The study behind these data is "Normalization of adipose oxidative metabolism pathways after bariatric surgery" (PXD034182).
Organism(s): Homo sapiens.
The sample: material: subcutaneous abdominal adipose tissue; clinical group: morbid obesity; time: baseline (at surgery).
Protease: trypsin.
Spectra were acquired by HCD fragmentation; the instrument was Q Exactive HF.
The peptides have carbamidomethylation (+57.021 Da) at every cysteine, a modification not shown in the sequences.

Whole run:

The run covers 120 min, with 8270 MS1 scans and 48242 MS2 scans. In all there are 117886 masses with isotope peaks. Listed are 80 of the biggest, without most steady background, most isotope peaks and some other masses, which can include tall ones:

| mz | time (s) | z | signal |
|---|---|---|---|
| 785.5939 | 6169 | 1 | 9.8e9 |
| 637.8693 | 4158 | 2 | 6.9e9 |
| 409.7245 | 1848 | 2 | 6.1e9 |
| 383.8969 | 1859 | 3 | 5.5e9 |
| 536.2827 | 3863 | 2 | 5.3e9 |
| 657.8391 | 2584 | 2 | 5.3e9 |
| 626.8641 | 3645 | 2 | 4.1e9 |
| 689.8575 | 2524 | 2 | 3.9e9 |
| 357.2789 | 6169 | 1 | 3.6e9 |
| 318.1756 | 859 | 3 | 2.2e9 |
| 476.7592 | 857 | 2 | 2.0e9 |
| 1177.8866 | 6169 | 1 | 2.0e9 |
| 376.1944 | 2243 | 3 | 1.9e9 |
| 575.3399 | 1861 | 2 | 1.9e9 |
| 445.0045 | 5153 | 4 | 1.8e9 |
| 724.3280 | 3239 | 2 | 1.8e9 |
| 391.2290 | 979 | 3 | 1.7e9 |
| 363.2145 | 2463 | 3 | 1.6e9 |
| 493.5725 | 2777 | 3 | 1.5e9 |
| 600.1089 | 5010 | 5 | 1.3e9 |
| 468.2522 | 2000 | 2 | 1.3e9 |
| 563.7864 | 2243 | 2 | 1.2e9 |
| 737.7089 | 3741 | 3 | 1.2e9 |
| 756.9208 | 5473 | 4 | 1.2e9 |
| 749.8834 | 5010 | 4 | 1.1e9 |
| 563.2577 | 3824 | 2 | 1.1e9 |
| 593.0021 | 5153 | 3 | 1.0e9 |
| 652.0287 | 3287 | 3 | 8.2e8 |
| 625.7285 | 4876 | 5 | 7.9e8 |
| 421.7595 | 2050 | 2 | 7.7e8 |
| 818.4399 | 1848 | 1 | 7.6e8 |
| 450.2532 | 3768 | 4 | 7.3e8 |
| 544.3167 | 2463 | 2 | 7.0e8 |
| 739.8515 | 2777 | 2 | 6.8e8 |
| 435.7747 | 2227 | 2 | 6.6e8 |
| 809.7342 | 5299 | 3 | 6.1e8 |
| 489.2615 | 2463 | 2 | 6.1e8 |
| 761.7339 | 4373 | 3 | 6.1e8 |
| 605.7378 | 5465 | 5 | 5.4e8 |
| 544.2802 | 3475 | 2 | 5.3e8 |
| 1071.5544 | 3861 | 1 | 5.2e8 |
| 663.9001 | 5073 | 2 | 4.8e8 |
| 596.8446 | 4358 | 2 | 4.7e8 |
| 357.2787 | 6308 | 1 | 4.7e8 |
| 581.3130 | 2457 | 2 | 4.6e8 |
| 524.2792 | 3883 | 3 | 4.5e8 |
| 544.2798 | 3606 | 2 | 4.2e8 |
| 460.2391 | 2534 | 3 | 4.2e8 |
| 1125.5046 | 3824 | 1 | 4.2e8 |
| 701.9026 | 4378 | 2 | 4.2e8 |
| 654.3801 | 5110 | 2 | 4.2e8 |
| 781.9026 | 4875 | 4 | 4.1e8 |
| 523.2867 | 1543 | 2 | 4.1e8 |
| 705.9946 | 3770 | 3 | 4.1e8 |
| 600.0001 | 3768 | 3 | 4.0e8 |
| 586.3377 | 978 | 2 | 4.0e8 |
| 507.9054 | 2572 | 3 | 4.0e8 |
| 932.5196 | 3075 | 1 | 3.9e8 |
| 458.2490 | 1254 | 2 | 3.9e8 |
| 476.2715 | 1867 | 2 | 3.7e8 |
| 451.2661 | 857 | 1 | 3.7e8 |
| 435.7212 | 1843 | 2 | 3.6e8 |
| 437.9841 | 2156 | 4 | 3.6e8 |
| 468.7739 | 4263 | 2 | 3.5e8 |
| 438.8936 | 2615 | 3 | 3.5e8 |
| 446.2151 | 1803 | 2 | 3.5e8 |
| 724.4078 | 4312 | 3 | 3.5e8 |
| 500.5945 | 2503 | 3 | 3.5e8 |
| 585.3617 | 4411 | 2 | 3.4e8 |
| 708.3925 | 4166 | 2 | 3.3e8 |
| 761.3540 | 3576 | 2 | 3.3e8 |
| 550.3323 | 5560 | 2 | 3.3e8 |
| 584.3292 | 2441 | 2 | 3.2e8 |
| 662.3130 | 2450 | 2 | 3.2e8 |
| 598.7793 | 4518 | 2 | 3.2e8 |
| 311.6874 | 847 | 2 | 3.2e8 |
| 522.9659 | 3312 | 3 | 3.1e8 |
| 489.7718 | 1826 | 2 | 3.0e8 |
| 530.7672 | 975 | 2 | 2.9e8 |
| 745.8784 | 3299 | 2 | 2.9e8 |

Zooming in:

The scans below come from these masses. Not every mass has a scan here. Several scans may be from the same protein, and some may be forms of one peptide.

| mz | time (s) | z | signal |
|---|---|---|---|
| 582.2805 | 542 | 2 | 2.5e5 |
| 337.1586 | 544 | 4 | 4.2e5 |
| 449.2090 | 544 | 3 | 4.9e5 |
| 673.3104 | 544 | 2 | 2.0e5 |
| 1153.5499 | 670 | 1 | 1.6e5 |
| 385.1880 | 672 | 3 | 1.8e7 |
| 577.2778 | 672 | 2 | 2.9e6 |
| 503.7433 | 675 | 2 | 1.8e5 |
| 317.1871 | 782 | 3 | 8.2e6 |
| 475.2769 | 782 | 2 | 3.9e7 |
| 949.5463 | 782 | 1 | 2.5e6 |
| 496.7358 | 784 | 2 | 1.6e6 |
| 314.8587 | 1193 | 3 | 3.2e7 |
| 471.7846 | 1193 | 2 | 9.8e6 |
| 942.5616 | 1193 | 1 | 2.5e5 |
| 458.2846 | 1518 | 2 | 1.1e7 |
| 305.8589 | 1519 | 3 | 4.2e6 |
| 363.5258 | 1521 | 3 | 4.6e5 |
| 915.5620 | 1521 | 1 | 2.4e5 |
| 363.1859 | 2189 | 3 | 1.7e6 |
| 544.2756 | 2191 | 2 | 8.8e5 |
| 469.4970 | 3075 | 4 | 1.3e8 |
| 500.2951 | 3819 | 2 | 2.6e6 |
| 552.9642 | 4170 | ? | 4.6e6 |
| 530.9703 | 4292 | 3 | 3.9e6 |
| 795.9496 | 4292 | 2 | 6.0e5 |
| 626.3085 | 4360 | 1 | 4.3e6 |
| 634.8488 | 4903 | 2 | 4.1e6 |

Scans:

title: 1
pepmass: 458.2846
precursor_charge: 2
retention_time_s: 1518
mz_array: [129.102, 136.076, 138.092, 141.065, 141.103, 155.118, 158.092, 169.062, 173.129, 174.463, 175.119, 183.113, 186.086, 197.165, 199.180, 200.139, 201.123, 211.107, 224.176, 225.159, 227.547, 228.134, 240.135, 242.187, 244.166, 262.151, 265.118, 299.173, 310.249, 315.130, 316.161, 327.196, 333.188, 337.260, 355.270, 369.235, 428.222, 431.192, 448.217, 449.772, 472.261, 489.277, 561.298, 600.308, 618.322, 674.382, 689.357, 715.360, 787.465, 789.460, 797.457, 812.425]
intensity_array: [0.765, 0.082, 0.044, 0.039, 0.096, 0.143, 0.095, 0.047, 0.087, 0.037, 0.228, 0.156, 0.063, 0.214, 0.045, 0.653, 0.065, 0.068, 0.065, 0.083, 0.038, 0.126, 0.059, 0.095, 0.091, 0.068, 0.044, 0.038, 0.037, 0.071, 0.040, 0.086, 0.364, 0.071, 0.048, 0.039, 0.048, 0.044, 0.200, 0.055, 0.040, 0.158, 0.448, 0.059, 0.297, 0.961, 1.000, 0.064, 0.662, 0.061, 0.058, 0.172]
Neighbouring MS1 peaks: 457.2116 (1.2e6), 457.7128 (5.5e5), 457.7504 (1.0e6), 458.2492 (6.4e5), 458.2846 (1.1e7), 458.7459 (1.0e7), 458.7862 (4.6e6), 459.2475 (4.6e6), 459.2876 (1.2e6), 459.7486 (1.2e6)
Explained peaks: y1-NH3 = 158.09; y1 = 175.12; b2-H2O = 224.18; b2-NH3 = 225.16; b2 = 242.19; y3-NH3 = 316.16; b6-NH3(2+) = 327.20; y3 = 333.19; b3-H2O = 337.26; b3 = 355.27; y4-NH3 = 431.19; y4 = 448.22; precursor-NH3(2+) = 449.77; y5 = 561.30; y6 = 674.38; y7 = 787.47
Likeliest peptide: KLILDSAR (very high)
Protein: Transketolase (TKT, P29401)
Probable second peptide in the scan: NLAENISR, 2+, precursor 458.75. Ions: b2 = 228.13; y2 = 262.15; b3 = 299.17; y4 = 489.28; y5 = 618.32; y6 = 689.36

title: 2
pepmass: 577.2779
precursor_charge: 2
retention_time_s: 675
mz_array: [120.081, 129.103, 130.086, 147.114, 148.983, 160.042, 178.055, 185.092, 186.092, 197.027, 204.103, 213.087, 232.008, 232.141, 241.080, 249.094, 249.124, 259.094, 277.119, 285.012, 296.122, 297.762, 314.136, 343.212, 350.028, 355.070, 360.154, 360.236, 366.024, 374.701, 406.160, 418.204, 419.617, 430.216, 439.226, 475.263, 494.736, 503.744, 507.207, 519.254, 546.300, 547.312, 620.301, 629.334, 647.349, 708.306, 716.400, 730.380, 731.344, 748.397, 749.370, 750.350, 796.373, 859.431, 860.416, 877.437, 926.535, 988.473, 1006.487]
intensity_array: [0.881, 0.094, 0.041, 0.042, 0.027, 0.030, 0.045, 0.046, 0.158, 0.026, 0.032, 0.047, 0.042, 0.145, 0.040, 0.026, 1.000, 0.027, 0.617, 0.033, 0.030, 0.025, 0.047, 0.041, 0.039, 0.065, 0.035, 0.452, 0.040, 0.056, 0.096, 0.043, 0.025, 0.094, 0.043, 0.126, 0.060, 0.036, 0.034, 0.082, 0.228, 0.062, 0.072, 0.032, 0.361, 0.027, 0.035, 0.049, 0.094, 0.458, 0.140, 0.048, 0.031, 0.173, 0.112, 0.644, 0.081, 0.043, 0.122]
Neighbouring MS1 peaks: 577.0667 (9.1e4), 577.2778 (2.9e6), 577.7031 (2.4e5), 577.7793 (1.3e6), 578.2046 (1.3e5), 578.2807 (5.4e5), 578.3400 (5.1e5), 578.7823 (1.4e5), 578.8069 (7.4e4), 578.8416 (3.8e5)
Explained peaks: F immonium = 120.08; y1-H2O = 129.10; y1-NH3 = 130.09; y1 = 147.11; internal-EE-H2O = 241.08; a2 = 249.12; internal-EE = 259.09; b2 = 277.12; y3-NH3 = 343.21; y3 = 360.24; y7(2+) = 374.70; b3 = 406.16; y8-H2O(2+) = 430.22; y8(2+) = 439.23; y4 = 475.26; y9-H2O(2+) = 494.74; y9(2+) = 503.74; b4 = 507.21; y5 = 546.30; y6-H2O = 629.33; y6 = 647.35; y7-H2O = 730.38; y7 = 748.40; y8-H2O = 859.43; y8-NH3 = 860.42; y8 = 877.44; y9-H2O = 988.47; y9 = 1006.49
Likeliest peptide: FEETTADGRK (very high)
Protein: Fatty acid-binding protein 5 (FABP5, Q01469)

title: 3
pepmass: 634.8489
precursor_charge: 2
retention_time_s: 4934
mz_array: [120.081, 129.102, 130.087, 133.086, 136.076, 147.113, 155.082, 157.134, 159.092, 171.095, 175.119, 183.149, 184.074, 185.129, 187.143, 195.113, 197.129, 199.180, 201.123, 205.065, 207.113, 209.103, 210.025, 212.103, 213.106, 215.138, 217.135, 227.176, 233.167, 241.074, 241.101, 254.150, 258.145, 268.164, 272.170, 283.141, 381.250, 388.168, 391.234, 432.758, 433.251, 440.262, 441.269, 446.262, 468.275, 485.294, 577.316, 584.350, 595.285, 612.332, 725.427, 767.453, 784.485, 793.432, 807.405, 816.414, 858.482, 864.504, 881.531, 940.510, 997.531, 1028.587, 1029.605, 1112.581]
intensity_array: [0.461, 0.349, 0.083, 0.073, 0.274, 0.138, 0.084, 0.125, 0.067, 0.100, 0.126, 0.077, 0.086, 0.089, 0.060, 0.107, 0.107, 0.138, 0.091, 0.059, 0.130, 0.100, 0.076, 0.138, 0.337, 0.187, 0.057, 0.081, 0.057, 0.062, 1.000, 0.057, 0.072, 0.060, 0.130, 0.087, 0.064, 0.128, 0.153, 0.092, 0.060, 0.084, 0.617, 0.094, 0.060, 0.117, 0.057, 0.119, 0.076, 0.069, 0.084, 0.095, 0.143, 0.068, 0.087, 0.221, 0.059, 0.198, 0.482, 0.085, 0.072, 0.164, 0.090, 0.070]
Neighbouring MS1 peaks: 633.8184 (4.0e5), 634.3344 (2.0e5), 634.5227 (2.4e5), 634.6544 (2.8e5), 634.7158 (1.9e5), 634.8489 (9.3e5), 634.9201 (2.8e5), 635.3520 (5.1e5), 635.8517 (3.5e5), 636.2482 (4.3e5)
Explained peaks: -
Likeliest peptide: none found

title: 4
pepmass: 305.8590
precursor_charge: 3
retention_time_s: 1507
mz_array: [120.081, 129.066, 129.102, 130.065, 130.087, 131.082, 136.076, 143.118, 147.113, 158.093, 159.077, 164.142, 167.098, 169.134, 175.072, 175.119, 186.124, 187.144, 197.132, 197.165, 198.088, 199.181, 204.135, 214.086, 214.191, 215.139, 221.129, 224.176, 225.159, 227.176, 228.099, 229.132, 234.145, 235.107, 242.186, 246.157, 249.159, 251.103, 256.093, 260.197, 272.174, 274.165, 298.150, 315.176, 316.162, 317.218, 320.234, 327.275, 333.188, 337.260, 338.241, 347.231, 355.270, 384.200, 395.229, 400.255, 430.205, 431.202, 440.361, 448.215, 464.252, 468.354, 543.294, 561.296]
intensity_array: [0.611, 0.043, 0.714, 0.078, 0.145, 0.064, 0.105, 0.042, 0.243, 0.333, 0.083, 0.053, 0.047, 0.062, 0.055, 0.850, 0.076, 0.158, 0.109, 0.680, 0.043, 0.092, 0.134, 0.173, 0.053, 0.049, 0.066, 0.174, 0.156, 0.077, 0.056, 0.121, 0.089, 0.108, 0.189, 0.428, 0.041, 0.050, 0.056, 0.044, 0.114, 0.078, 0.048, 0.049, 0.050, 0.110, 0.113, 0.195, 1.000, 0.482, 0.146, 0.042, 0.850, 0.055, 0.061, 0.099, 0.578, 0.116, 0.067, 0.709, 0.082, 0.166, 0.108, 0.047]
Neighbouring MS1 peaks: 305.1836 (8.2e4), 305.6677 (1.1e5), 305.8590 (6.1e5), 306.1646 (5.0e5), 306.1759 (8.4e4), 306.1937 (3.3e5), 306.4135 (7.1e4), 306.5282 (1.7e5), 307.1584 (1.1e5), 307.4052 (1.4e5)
Same neutral mass as scan 1, in a different charge state and at about the same time. Recurring here: scan 1's b2, b3, y1, y3, y4 and y5.
Explained peaks: internal-SA-CO = 131.08; y1-NH3 = 158.09; internal-SA = 159.08; y3(2+) = 167.10; b3-H2O(2+) = 169.13; y1 = 175.12; internal-LI-CO = 199.18; a2 = 214.19; b2-H2O = 224.18; b2-NH3 = 225.16; internal-LI = 227.18; y2-NH3 = 229.13; b2 = 242.19; y2 = 246.16; y3-H2O = 315.18; y3-NH3 = 316.16; a3 = 327.28; y3 = 333.19; b3-H2O = 337.26; b3-NH3 = 338.24; b3 = 355.27; y4-H2O = 430.21; a4 = 440.36; y4 = 448.22; b4 = 468.35; y5-H2O = 543.29; y5 = 561.30
Likeliest peptide: KLILDSAR (very high)
Protein: Transketolase (TKT, P29401)

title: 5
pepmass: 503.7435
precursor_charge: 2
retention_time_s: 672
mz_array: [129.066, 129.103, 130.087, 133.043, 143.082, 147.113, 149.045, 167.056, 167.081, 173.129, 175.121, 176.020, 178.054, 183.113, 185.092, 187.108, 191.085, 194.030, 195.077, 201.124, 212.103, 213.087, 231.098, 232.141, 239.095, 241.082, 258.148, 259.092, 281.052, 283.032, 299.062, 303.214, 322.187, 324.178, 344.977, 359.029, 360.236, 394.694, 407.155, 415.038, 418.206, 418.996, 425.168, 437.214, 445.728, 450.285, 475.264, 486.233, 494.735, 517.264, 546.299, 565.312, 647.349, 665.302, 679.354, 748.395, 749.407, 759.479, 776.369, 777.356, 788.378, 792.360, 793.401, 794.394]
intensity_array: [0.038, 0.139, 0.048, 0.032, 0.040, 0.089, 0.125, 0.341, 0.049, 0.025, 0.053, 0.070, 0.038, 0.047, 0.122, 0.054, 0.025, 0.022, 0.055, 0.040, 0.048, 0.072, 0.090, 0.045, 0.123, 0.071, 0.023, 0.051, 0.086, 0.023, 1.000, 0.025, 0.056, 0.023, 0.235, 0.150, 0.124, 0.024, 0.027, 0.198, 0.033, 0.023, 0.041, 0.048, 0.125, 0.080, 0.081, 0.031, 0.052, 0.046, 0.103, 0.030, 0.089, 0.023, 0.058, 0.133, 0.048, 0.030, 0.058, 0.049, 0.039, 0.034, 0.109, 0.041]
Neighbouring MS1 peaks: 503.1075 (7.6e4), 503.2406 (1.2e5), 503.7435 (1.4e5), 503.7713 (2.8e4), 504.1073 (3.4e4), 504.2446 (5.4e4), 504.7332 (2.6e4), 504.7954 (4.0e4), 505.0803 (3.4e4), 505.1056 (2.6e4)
Compared with scan 2, the neutral mass is about 147.07 Da lighter. The peaks in common include that scan's y1, y3, y4, y5, y6 and y7. Moved by the same mass: scan 2's b3 to 259.09 (b2 here).
Explained peaks: y1-H2O = 129.10; y1-NH3 = 130.09; y1 = 147.11; a2 = 231.10; b2-H2O = 241.08; b2 = 259.09; y2 = 303.21; y6(2+) = 324.18; y3 = 360.24; y4 = 475.26; precursor-H2O(2+) = 494.74; y5 = 546.30; y6 = 647.35; y7 = 748.40
Likeliest peptide: EETTADGRK (very high)
Protein: Fatty acid-binding protein 5 (FABP5, Q01469)

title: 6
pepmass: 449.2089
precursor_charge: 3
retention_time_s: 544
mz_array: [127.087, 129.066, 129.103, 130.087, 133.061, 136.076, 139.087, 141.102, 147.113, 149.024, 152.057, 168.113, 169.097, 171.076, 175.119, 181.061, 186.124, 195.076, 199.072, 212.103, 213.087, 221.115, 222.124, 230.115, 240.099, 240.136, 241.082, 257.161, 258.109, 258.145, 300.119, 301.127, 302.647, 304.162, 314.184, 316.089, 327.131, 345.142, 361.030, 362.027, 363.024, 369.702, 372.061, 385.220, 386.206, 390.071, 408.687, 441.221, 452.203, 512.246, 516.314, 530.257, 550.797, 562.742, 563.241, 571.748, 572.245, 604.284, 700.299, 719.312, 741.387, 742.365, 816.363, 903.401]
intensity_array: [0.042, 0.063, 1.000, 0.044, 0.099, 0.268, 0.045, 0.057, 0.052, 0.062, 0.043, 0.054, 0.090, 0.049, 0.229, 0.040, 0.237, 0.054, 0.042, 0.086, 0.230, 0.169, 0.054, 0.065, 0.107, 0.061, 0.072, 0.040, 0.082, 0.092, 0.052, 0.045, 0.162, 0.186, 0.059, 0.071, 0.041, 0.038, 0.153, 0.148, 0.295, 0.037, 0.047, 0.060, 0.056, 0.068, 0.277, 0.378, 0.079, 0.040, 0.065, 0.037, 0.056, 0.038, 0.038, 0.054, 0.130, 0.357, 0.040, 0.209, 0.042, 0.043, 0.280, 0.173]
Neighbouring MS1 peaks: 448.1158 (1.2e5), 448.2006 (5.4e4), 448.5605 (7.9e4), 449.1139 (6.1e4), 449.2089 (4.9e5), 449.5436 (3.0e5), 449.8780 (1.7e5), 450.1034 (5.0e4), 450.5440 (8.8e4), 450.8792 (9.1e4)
Explained peaks: Y immonium = 136.08; b2-H2O = 168.11; b2-NH3 = 169.10; y1 = 175.12; b2 = 186.12; internal-PD = 213.09; y3(2+) = 221.12; internal-QE-CO = 230.12; internal-QE-H2O = 240.10; internal-KQ = 257.16; internal-QE = 258.11; internal-SPD = 300.12; y4(2+) = 302.65; y2 = 304.16; b3 = 314.18; internal-QES-H2O = 327.13; internal-QES = 345.14; internal-KQE = 386.21; y6(2+) = 408.69; y3 = 441.22; y7(2+) = 452.20; b5-H2O = 512.25; b5 = 530.26; y9-H2O(2+) = 571.75; y9-NH3(2+) = 572.25; y4 = 604.28; y5 = 719.31; y6 = 816.36; y7 = 903.40
Likeliest peptide: GKQESPDYHER (very high)
Protein: Cysteine sulfinic acid decarboxylase (CSAD, Q9Y600)

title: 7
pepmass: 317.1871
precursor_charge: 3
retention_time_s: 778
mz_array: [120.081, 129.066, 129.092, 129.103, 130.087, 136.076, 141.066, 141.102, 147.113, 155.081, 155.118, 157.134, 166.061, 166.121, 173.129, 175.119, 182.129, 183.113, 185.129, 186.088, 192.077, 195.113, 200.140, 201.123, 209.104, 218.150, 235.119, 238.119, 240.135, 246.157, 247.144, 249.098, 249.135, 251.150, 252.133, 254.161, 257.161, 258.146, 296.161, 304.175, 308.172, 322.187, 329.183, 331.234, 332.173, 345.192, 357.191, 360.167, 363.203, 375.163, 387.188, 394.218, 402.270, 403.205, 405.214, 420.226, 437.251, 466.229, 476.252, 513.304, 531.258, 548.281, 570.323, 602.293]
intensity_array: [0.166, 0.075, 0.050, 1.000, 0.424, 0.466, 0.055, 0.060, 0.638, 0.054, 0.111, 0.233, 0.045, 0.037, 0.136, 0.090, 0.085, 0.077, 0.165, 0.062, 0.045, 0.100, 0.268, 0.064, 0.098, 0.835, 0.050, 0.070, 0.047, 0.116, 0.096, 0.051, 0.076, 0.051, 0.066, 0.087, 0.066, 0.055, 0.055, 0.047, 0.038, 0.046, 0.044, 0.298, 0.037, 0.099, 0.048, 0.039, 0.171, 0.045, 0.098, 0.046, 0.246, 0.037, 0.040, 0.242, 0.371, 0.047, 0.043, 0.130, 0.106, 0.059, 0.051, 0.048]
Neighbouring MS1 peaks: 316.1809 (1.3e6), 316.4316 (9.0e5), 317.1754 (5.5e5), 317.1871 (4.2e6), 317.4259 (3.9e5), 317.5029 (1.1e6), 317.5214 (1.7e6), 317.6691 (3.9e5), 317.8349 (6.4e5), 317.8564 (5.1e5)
Explained peaks: y1-H2O = 129.10; y1-NH3 = 130.09; Y immonium = 136.08; y1 = 147.11; internal-AL-CO = 157.13; y3(2+) = 166.12; b2-H2O = 182.13; b2-NH3 = 183.11; internal-AL = 185.13; internal-GQ = 186.09; b2 = 200.14; y2-NH3 = 201.12; y2 = 218.15; y3 = 331.23; b3-H2O = 345.19; b3 = 363.20; y4 = 402.27; b4 = 420.23; y5-NH3 = 513.30; b5-NH3 = 531.26; b5 = 548.28; y6-NH3 = 570.32; b6-NH3 = 602.29
Likeliest peptide: KAYGQALAK (very high)
Protein: Transketolase (TKT, P29401)

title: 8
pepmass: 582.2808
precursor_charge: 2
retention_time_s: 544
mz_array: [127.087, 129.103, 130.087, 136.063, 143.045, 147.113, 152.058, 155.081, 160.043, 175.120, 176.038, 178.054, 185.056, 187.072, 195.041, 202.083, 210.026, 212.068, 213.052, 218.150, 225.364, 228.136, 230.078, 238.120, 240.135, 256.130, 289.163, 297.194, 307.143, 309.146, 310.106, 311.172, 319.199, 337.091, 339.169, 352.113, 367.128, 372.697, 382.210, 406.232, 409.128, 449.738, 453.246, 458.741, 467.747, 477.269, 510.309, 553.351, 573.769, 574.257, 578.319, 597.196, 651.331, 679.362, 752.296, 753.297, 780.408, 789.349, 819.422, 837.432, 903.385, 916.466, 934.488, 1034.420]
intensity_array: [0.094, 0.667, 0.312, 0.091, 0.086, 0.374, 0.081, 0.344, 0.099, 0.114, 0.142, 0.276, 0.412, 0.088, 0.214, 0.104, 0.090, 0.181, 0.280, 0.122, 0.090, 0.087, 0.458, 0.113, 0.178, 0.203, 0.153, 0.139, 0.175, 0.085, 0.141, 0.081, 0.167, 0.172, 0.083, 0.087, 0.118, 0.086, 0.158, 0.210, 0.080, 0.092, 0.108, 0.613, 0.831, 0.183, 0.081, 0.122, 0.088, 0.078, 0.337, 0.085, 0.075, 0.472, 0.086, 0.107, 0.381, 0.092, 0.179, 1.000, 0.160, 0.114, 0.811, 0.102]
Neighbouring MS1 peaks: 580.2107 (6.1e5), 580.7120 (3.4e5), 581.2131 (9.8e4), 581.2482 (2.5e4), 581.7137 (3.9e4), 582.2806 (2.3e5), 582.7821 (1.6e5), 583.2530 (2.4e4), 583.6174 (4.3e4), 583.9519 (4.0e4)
Explained peaks: internal-PG-CO = 127.09; y1-H2O = 129.10; y1-NH3 = 130.09; y1 = 147.11; internal-PG = 155.08; a2 = 202.08; b2-H2O = 212.07; b2-NH3 = 213.05; y2 = 218.15; b2 = 230.08; internal-PGT-H2O = 238.12; internal-PGT = 256.13; b3-NH3 = 310.11; y3 = 319.20; b4-NH3 = 367.13; y4 = 406.23; y10-H2O(2+) = 458.74; y10(2+) = 467.75; y5 = 477.27; precursor-NH3(2+) = 573.77; y6 = 578.32; y7 = 679.36; y8 = 780.41; y9-H2O = 819.42; y9 = 837.43; y10 = 934.49
Likeliest peptide: DNPGTTTASTAK (very high)
Protein: Four and a half LIM domains protein 1 (FHL1, Q13642)

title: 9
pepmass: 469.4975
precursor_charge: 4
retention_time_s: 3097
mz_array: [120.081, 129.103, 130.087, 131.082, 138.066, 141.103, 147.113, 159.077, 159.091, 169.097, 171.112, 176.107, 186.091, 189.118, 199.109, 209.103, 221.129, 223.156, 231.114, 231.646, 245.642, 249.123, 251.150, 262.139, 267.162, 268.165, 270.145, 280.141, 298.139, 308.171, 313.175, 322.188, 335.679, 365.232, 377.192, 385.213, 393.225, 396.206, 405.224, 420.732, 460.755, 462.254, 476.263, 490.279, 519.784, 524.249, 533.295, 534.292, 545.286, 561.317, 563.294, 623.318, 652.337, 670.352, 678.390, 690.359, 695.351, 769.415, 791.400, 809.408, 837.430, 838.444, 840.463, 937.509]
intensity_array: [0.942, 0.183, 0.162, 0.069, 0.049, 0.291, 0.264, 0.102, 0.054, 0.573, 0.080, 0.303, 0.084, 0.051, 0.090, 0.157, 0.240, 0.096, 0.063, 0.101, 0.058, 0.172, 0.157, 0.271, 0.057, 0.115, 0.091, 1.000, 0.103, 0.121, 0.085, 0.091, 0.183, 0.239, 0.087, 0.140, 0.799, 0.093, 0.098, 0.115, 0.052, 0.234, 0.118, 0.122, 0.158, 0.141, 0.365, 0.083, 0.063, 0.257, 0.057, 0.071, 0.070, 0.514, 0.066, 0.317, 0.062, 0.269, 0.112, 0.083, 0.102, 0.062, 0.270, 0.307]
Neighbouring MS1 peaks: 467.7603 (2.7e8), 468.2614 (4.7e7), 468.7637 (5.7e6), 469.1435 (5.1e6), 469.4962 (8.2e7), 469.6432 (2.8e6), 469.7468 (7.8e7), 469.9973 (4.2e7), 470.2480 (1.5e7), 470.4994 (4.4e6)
Explained peaks: -
Likeliest peptide: no peptide assigned

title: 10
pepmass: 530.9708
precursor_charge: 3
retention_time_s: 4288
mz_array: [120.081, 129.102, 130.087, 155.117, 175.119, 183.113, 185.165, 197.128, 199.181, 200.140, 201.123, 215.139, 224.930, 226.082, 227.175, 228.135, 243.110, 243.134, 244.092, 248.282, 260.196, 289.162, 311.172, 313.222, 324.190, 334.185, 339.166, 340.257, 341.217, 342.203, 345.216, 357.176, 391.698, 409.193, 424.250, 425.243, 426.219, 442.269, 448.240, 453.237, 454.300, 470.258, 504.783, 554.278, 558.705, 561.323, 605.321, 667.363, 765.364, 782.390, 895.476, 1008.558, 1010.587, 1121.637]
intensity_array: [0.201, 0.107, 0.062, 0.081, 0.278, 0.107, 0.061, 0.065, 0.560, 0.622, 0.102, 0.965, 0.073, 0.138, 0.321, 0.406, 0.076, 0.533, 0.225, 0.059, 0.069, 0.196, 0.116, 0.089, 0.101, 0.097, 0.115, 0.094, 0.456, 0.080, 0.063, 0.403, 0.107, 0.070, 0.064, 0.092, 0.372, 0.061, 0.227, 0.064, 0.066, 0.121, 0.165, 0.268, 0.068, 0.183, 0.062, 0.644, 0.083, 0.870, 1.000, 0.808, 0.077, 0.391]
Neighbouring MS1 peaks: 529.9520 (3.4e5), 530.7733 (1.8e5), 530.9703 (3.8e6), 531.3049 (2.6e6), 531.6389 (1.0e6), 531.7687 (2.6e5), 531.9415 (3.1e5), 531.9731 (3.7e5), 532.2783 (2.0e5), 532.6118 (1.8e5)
Explained peaks: y1 = 175.12; internal-LL-CO = 199.18; internal-NL-CO = 200.14; a2 = 215.14; internal-EN-H2O = 226.08; internal-LL = 227.18; internal-NL = 228.14; b2 = 243.13; internal-EN = 244.09; y2 = 289.16; y5(2+) = 334.19; b3-H2O = 339.17; internal-LLL = 340.26; internal-NLL = 341.22; internal-LLD = 342.20; b3 = 357.18; y6(2+) = 391.70; y3-NH3 = 409.19; y3 = 426.22; a4 = 442.27; y7(2+) = 448.24; b4-NH3 = 453.24; internal-NLLL = 454.30; b4 = 470.26; y8(2+) = 504.78; y4 = 554.28; y9(2+) = 561.32; y5 = 667.36; y6-NH3 = 765.36; y6 = 782.39; y7 = 895.48; y8 = 1008.56; y9 = 1121.64
Likeliest peptide: LENLLLLDLQHNR (very high)
Protein: Prolargin (PRELP, P51888)

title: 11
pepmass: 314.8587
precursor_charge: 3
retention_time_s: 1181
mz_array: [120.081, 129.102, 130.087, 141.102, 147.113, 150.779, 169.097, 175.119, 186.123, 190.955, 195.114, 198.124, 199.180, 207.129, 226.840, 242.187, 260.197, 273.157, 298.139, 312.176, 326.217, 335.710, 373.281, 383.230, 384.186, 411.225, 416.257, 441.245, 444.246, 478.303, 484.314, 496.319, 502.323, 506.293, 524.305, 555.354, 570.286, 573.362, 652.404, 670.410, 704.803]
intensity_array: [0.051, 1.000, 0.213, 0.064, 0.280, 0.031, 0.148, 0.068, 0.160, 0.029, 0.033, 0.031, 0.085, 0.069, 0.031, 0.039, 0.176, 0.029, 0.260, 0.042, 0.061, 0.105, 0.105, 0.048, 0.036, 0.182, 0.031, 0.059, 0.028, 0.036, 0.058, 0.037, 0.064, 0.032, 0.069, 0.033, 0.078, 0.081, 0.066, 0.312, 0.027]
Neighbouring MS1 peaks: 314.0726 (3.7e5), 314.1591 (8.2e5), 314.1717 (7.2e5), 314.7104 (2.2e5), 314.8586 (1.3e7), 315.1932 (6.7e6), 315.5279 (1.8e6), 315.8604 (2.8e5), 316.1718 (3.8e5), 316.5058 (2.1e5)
Explained peaks: y1-H2O = 129.10; y1-NH3 = 130.09; y1 = 147.11; y2-H2O = 242.19; y2 = 260.20; b3 = 273.16; internal-PAE = 298.14; y6(2+) = 335.71; y3 = 373.28; internal-PAEL = 411.23; b5 = 441.25; y4-H2O = 484.31; y4 = 502.32; internal-PAELL = 524.31; y5-H2O = 555.35; b6 = 570.29; y5 = 573.36; y6-H2O = 652.40; y6 = 670.41
Likeliest peptide: SGKPAELLK (very high)
Protein: Transketolase (TKT, P29401)

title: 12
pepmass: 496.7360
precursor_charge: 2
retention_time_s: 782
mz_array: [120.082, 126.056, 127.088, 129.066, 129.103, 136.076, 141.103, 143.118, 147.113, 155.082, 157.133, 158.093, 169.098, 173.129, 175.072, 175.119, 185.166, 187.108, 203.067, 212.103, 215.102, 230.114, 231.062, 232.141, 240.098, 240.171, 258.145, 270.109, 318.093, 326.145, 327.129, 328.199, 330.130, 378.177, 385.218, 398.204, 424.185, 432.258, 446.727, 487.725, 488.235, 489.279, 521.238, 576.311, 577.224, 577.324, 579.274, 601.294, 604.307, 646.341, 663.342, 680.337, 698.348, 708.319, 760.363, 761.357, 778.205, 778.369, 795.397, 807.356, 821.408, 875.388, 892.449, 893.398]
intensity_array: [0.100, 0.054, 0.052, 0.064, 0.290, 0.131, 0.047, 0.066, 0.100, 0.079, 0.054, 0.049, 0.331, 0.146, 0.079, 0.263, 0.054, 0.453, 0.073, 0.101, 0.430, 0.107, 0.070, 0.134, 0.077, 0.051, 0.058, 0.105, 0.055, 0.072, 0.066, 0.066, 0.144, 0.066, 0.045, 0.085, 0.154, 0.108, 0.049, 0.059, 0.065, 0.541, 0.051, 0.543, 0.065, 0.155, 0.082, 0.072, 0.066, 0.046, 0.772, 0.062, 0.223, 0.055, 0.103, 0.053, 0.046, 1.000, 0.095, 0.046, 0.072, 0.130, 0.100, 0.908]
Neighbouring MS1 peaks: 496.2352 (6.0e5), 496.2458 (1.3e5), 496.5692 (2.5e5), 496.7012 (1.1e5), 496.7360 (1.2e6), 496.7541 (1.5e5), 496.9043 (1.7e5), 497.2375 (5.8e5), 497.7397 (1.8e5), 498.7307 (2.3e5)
Explained peaks: y1-NH3 = 158.09; internal-SS = 175.07; y1 = 175.12; a2 = 187.11; internal-DS = 203.07; b2 = 215.10; internal-DD = 231.06; y2 = 232.14; internal-GSI = 258.15; internal-DDS = 318.09; y3-NH3 = 328.20; b3 = 330.13; y4 = 432.26; y5 = 489.28; y6 = 576.31; y7 = 663.34; y8-H2O = 760.36; y8 = 778.37; y9-H2O = 875.39; y9 = 893.40
Likeliest peptide: VDDSSGSIGR (very high)
Protein: Glycine--tRNA ligase (GARS1, P41250)
Probable second peptide in the scan: GGGPGPGDPPPSETHK, 3+, precursor 496.24. Ions: y1 = 147.11; b5 = 326.15; y3 = 385.22; y5 = 601.29; y6 = 698.35; y7 = 795.40; y8 = 892.45

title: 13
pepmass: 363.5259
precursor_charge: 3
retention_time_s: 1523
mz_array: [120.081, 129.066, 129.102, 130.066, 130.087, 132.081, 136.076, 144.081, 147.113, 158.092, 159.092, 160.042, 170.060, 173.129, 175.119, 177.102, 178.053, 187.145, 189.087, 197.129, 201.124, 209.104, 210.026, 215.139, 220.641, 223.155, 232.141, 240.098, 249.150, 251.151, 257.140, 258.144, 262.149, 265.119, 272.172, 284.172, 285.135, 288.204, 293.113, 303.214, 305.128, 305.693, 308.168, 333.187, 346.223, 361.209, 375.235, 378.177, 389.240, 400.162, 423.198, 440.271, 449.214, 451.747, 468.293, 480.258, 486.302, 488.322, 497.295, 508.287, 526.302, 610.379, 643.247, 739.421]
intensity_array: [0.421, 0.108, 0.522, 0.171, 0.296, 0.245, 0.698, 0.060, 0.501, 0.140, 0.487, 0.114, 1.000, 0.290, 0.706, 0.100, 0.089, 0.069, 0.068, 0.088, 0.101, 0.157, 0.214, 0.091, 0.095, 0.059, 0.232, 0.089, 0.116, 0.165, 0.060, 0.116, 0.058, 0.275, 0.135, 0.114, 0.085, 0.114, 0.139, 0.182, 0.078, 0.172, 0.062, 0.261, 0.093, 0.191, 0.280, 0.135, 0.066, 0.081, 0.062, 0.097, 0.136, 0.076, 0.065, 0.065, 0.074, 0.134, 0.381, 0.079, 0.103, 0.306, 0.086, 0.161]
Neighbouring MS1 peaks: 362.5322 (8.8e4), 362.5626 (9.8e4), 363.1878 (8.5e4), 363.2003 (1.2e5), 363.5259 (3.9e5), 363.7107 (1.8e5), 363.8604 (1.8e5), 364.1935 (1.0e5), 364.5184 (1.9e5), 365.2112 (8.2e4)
Explained peaks: Y immonium = 136.08; y1-NH3 = 158.09; W immonium = 159.09; y1 = 175.12; y3(2+) = 220.64; y4(2+) = 249.15; y2 = 303.21; y5(2+) = 305.69; y6-H2O(2+) = 361.21; y3 = 440.27; b7-NH3(2+) = 449.21; y7(2+) = 451.75; y4 = 497.30; y5 = 610.38; y6 = 739.42
Likeliest peptide: WYELGHKR (very high)
Protein: Aspartyl/asparaginyl beta-hydroxylase (ASPH, Q12797)

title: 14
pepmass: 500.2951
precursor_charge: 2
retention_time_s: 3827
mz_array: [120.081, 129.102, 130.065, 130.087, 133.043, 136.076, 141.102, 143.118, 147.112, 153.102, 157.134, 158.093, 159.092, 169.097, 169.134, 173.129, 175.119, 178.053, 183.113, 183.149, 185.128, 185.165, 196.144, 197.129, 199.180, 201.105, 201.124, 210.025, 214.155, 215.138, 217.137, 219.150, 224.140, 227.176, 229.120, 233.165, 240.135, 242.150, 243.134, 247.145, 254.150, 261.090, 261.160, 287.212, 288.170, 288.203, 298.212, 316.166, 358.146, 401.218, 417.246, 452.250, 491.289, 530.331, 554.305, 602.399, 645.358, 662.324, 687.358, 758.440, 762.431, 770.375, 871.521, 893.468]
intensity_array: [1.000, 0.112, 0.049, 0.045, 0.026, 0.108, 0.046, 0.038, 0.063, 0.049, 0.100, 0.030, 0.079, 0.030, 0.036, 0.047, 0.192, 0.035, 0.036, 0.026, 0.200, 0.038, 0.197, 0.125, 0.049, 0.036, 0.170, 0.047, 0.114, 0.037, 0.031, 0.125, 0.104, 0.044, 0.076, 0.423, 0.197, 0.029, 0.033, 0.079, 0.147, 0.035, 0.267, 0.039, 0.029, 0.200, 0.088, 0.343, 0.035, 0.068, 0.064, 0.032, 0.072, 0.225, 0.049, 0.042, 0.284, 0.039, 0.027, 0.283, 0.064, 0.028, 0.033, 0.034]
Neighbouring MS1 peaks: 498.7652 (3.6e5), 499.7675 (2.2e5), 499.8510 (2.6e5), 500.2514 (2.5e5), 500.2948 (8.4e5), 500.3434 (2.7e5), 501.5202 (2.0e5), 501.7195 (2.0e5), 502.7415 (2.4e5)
Explained peaks: y1-NH3 = 158.09; y1 = 175.12; a2 = 214.16; b2-H2O = 224.14; b2 = 242.15; y2 = 288.20; y3 = 417.25; b4-H2O = 452.25; precursor-H2O(2+) = 491.29; y4 = 530.33; y5 = 645.36; y6 = 758.44; y7 = 871.52
Likeliest peptide: QLLDLELR (very high)
Protein: Cysteine sulfinic acid decarboxylase (CSAD, Q9Y600)

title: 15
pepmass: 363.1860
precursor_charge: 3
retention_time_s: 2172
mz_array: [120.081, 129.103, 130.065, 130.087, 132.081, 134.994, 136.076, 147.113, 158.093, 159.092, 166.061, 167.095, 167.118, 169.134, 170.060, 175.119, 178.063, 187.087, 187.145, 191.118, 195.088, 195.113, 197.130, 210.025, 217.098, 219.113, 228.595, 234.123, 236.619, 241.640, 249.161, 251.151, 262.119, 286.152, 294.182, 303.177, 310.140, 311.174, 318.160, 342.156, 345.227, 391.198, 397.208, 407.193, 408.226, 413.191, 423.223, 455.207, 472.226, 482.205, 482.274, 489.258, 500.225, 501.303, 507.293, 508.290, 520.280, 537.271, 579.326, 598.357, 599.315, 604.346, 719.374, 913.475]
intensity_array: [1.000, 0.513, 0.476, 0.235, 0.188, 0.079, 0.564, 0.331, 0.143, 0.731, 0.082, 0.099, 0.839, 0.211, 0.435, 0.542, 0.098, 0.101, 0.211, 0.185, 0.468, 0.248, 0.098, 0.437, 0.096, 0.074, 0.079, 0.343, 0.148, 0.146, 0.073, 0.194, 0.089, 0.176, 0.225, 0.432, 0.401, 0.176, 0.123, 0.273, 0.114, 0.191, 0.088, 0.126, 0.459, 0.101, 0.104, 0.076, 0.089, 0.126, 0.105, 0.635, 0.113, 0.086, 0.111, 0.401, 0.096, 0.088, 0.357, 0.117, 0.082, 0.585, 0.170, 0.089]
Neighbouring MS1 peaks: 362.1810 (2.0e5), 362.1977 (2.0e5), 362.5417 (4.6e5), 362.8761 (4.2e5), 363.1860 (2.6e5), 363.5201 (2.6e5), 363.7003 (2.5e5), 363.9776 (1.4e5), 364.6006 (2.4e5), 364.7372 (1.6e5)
Explained peaks: F immonium = 120.08; y1-NH3 = 158.09; W immonium = 159.09; a2 = 167.10; y1 = 175.12; b2 = 195.09; y3-NH3(2+) = 236.62; y2-NH3 = 286.15; y2 = 303.18; b3 = 342.16; b4 = 413.19; y3-NH3 = 472.23; y3 = 489.26; b5 = 500.23
Likeliest peptide: GHFASVWQR (very high)
Protein: Aspartyl/asparaginyl beta-hydroxylase (ASPH, Q12797)

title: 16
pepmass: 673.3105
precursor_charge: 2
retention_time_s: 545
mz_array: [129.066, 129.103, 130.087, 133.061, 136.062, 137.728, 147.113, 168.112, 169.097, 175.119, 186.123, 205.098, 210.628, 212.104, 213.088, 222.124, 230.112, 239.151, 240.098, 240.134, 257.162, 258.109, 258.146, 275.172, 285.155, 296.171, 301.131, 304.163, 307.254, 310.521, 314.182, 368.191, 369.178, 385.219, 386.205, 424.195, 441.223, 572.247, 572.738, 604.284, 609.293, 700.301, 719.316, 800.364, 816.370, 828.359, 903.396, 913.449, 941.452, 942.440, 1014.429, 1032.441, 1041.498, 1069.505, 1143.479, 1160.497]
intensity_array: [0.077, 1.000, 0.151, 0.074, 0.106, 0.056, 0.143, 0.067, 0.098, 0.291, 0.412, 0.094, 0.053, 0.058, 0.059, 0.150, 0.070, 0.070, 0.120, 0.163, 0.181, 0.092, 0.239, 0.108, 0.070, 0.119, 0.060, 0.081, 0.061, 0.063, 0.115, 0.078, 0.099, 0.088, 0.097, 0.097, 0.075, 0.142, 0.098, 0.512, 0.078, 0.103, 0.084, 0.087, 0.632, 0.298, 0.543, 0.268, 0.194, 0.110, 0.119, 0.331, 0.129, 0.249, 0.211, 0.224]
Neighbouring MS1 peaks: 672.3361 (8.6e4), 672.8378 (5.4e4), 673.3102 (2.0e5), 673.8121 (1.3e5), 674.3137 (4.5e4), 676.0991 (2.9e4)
The same neutral mass as scan 6, in a different charge state and at about the same time. Recurring here: scan 6's b3, y1, y2, y3, y4, y5, y6 and y7.
Explained peaks: b2-H2O = 168.11; b2-NH3 = 169.10; y1 = 175.12; b2 = 186.12; internal-PD = 213.09; internal-QE-CO = 230.11; internal-QE-H2O = 240.10; internal-KQ = 257.16; internal-QE = 258.11; b3-H2O = 296.17; internal-YH = 301.13; y2 = 304.16; b3 = 314.18; internal-KQE-H2O = 368.19; internal-KQE = 386.21; y3-NH3 = 424.20; y3 = 441.22; y9-NH3(2+) = 572.25; y4 = 604.28; b6-H2O = 609.29; y5 = 719.32; y6 = 816.37; y7 = 903.40; y8-H2O = 1014.43; y8 = 1032.44; y9-NH3 = 1143.48; y9 = 1160.50
Likeliest peptide: GKQESPDYHER (very high)
Protein: Cysteine sulfinic acid decarboxylase (CSAD, Q9Y600)

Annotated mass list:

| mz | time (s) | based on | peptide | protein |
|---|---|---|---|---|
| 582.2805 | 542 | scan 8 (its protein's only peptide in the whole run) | DNPGTTTASTAK | FHL1 (rests on one peptide) |
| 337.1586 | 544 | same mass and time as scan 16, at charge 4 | GKQESPDYHER | CSAD |
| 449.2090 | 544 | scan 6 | GKQESPDYHER | CSAD |
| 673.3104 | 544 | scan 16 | GKQESPDYHER | CSAD |
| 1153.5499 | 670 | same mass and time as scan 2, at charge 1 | FEETTADGRK | FABP5 |
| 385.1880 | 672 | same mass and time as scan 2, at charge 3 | FEETTADGRK | FABP5 |
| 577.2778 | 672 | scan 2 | FEETTADGRK | FABP5 |
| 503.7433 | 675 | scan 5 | EETTADGRK | FABP5 |
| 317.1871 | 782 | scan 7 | KAYGQALAK | TKT |
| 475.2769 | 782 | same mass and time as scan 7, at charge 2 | KAYGQALAK | TKT |
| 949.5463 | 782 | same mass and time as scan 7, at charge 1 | KAYGQALAK | TKT |
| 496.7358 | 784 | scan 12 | VDDSSGSIGR | GARS1 |
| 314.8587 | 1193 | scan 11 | SGKPAELLK | TKT |
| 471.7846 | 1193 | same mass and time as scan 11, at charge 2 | SGKPAELLK | TKT |
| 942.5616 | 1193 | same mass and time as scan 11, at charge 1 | SGKPAELLK | TKT |
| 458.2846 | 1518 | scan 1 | KLILDSAR | TKT |
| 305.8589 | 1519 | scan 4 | KLILDSAR | TKT |
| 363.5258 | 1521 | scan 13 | WYELGHKR | ASPH |
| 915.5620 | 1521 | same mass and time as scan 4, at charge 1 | KLILDSAR | TKT |
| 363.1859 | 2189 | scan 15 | GHFASVWQR | ASPH |
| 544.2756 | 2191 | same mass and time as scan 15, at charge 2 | GHFASVWQR | ASPH |
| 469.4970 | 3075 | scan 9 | not assigned | - |
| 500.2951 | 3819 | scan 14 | QLLDLELR | CSAD |
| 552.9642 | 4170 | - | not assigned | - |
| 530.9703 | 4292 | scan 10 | LENLLLLDLQHNR | PRELP |
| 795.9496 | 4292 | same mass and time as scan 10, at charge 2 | LENLLLLDLQHNR | PRELP |
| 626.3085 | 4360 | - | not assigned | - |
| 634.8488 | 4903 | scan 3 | not assigned | - |

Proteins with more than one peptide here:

- Scans 1, 4, 7 and 11: 3 peptides of Transketolase (TKT, P29401). These scans cover residues 319-327, 543-550 and 595-603 of its 623 residues.
- Scans 2 and 5: 2 peptides of Fatty acid-binding protein 5 (FABP5, Q01469). These scans cover residues 73-82 of its 135 residues.
- Scans 6, 14 and 16: 2 peptides of Cysteine sulfinic acid decarboxylase (CSAD, Q9Y600). These scans cover residues 54-61 and 423-433 of its 493 residues.
- Scans 13 and 15: 2 peptides of Aspartyl/asparaginyl beta-hydroxylase (ASPH, Q12797). These scans cover residues 546-562 of its 758 residues.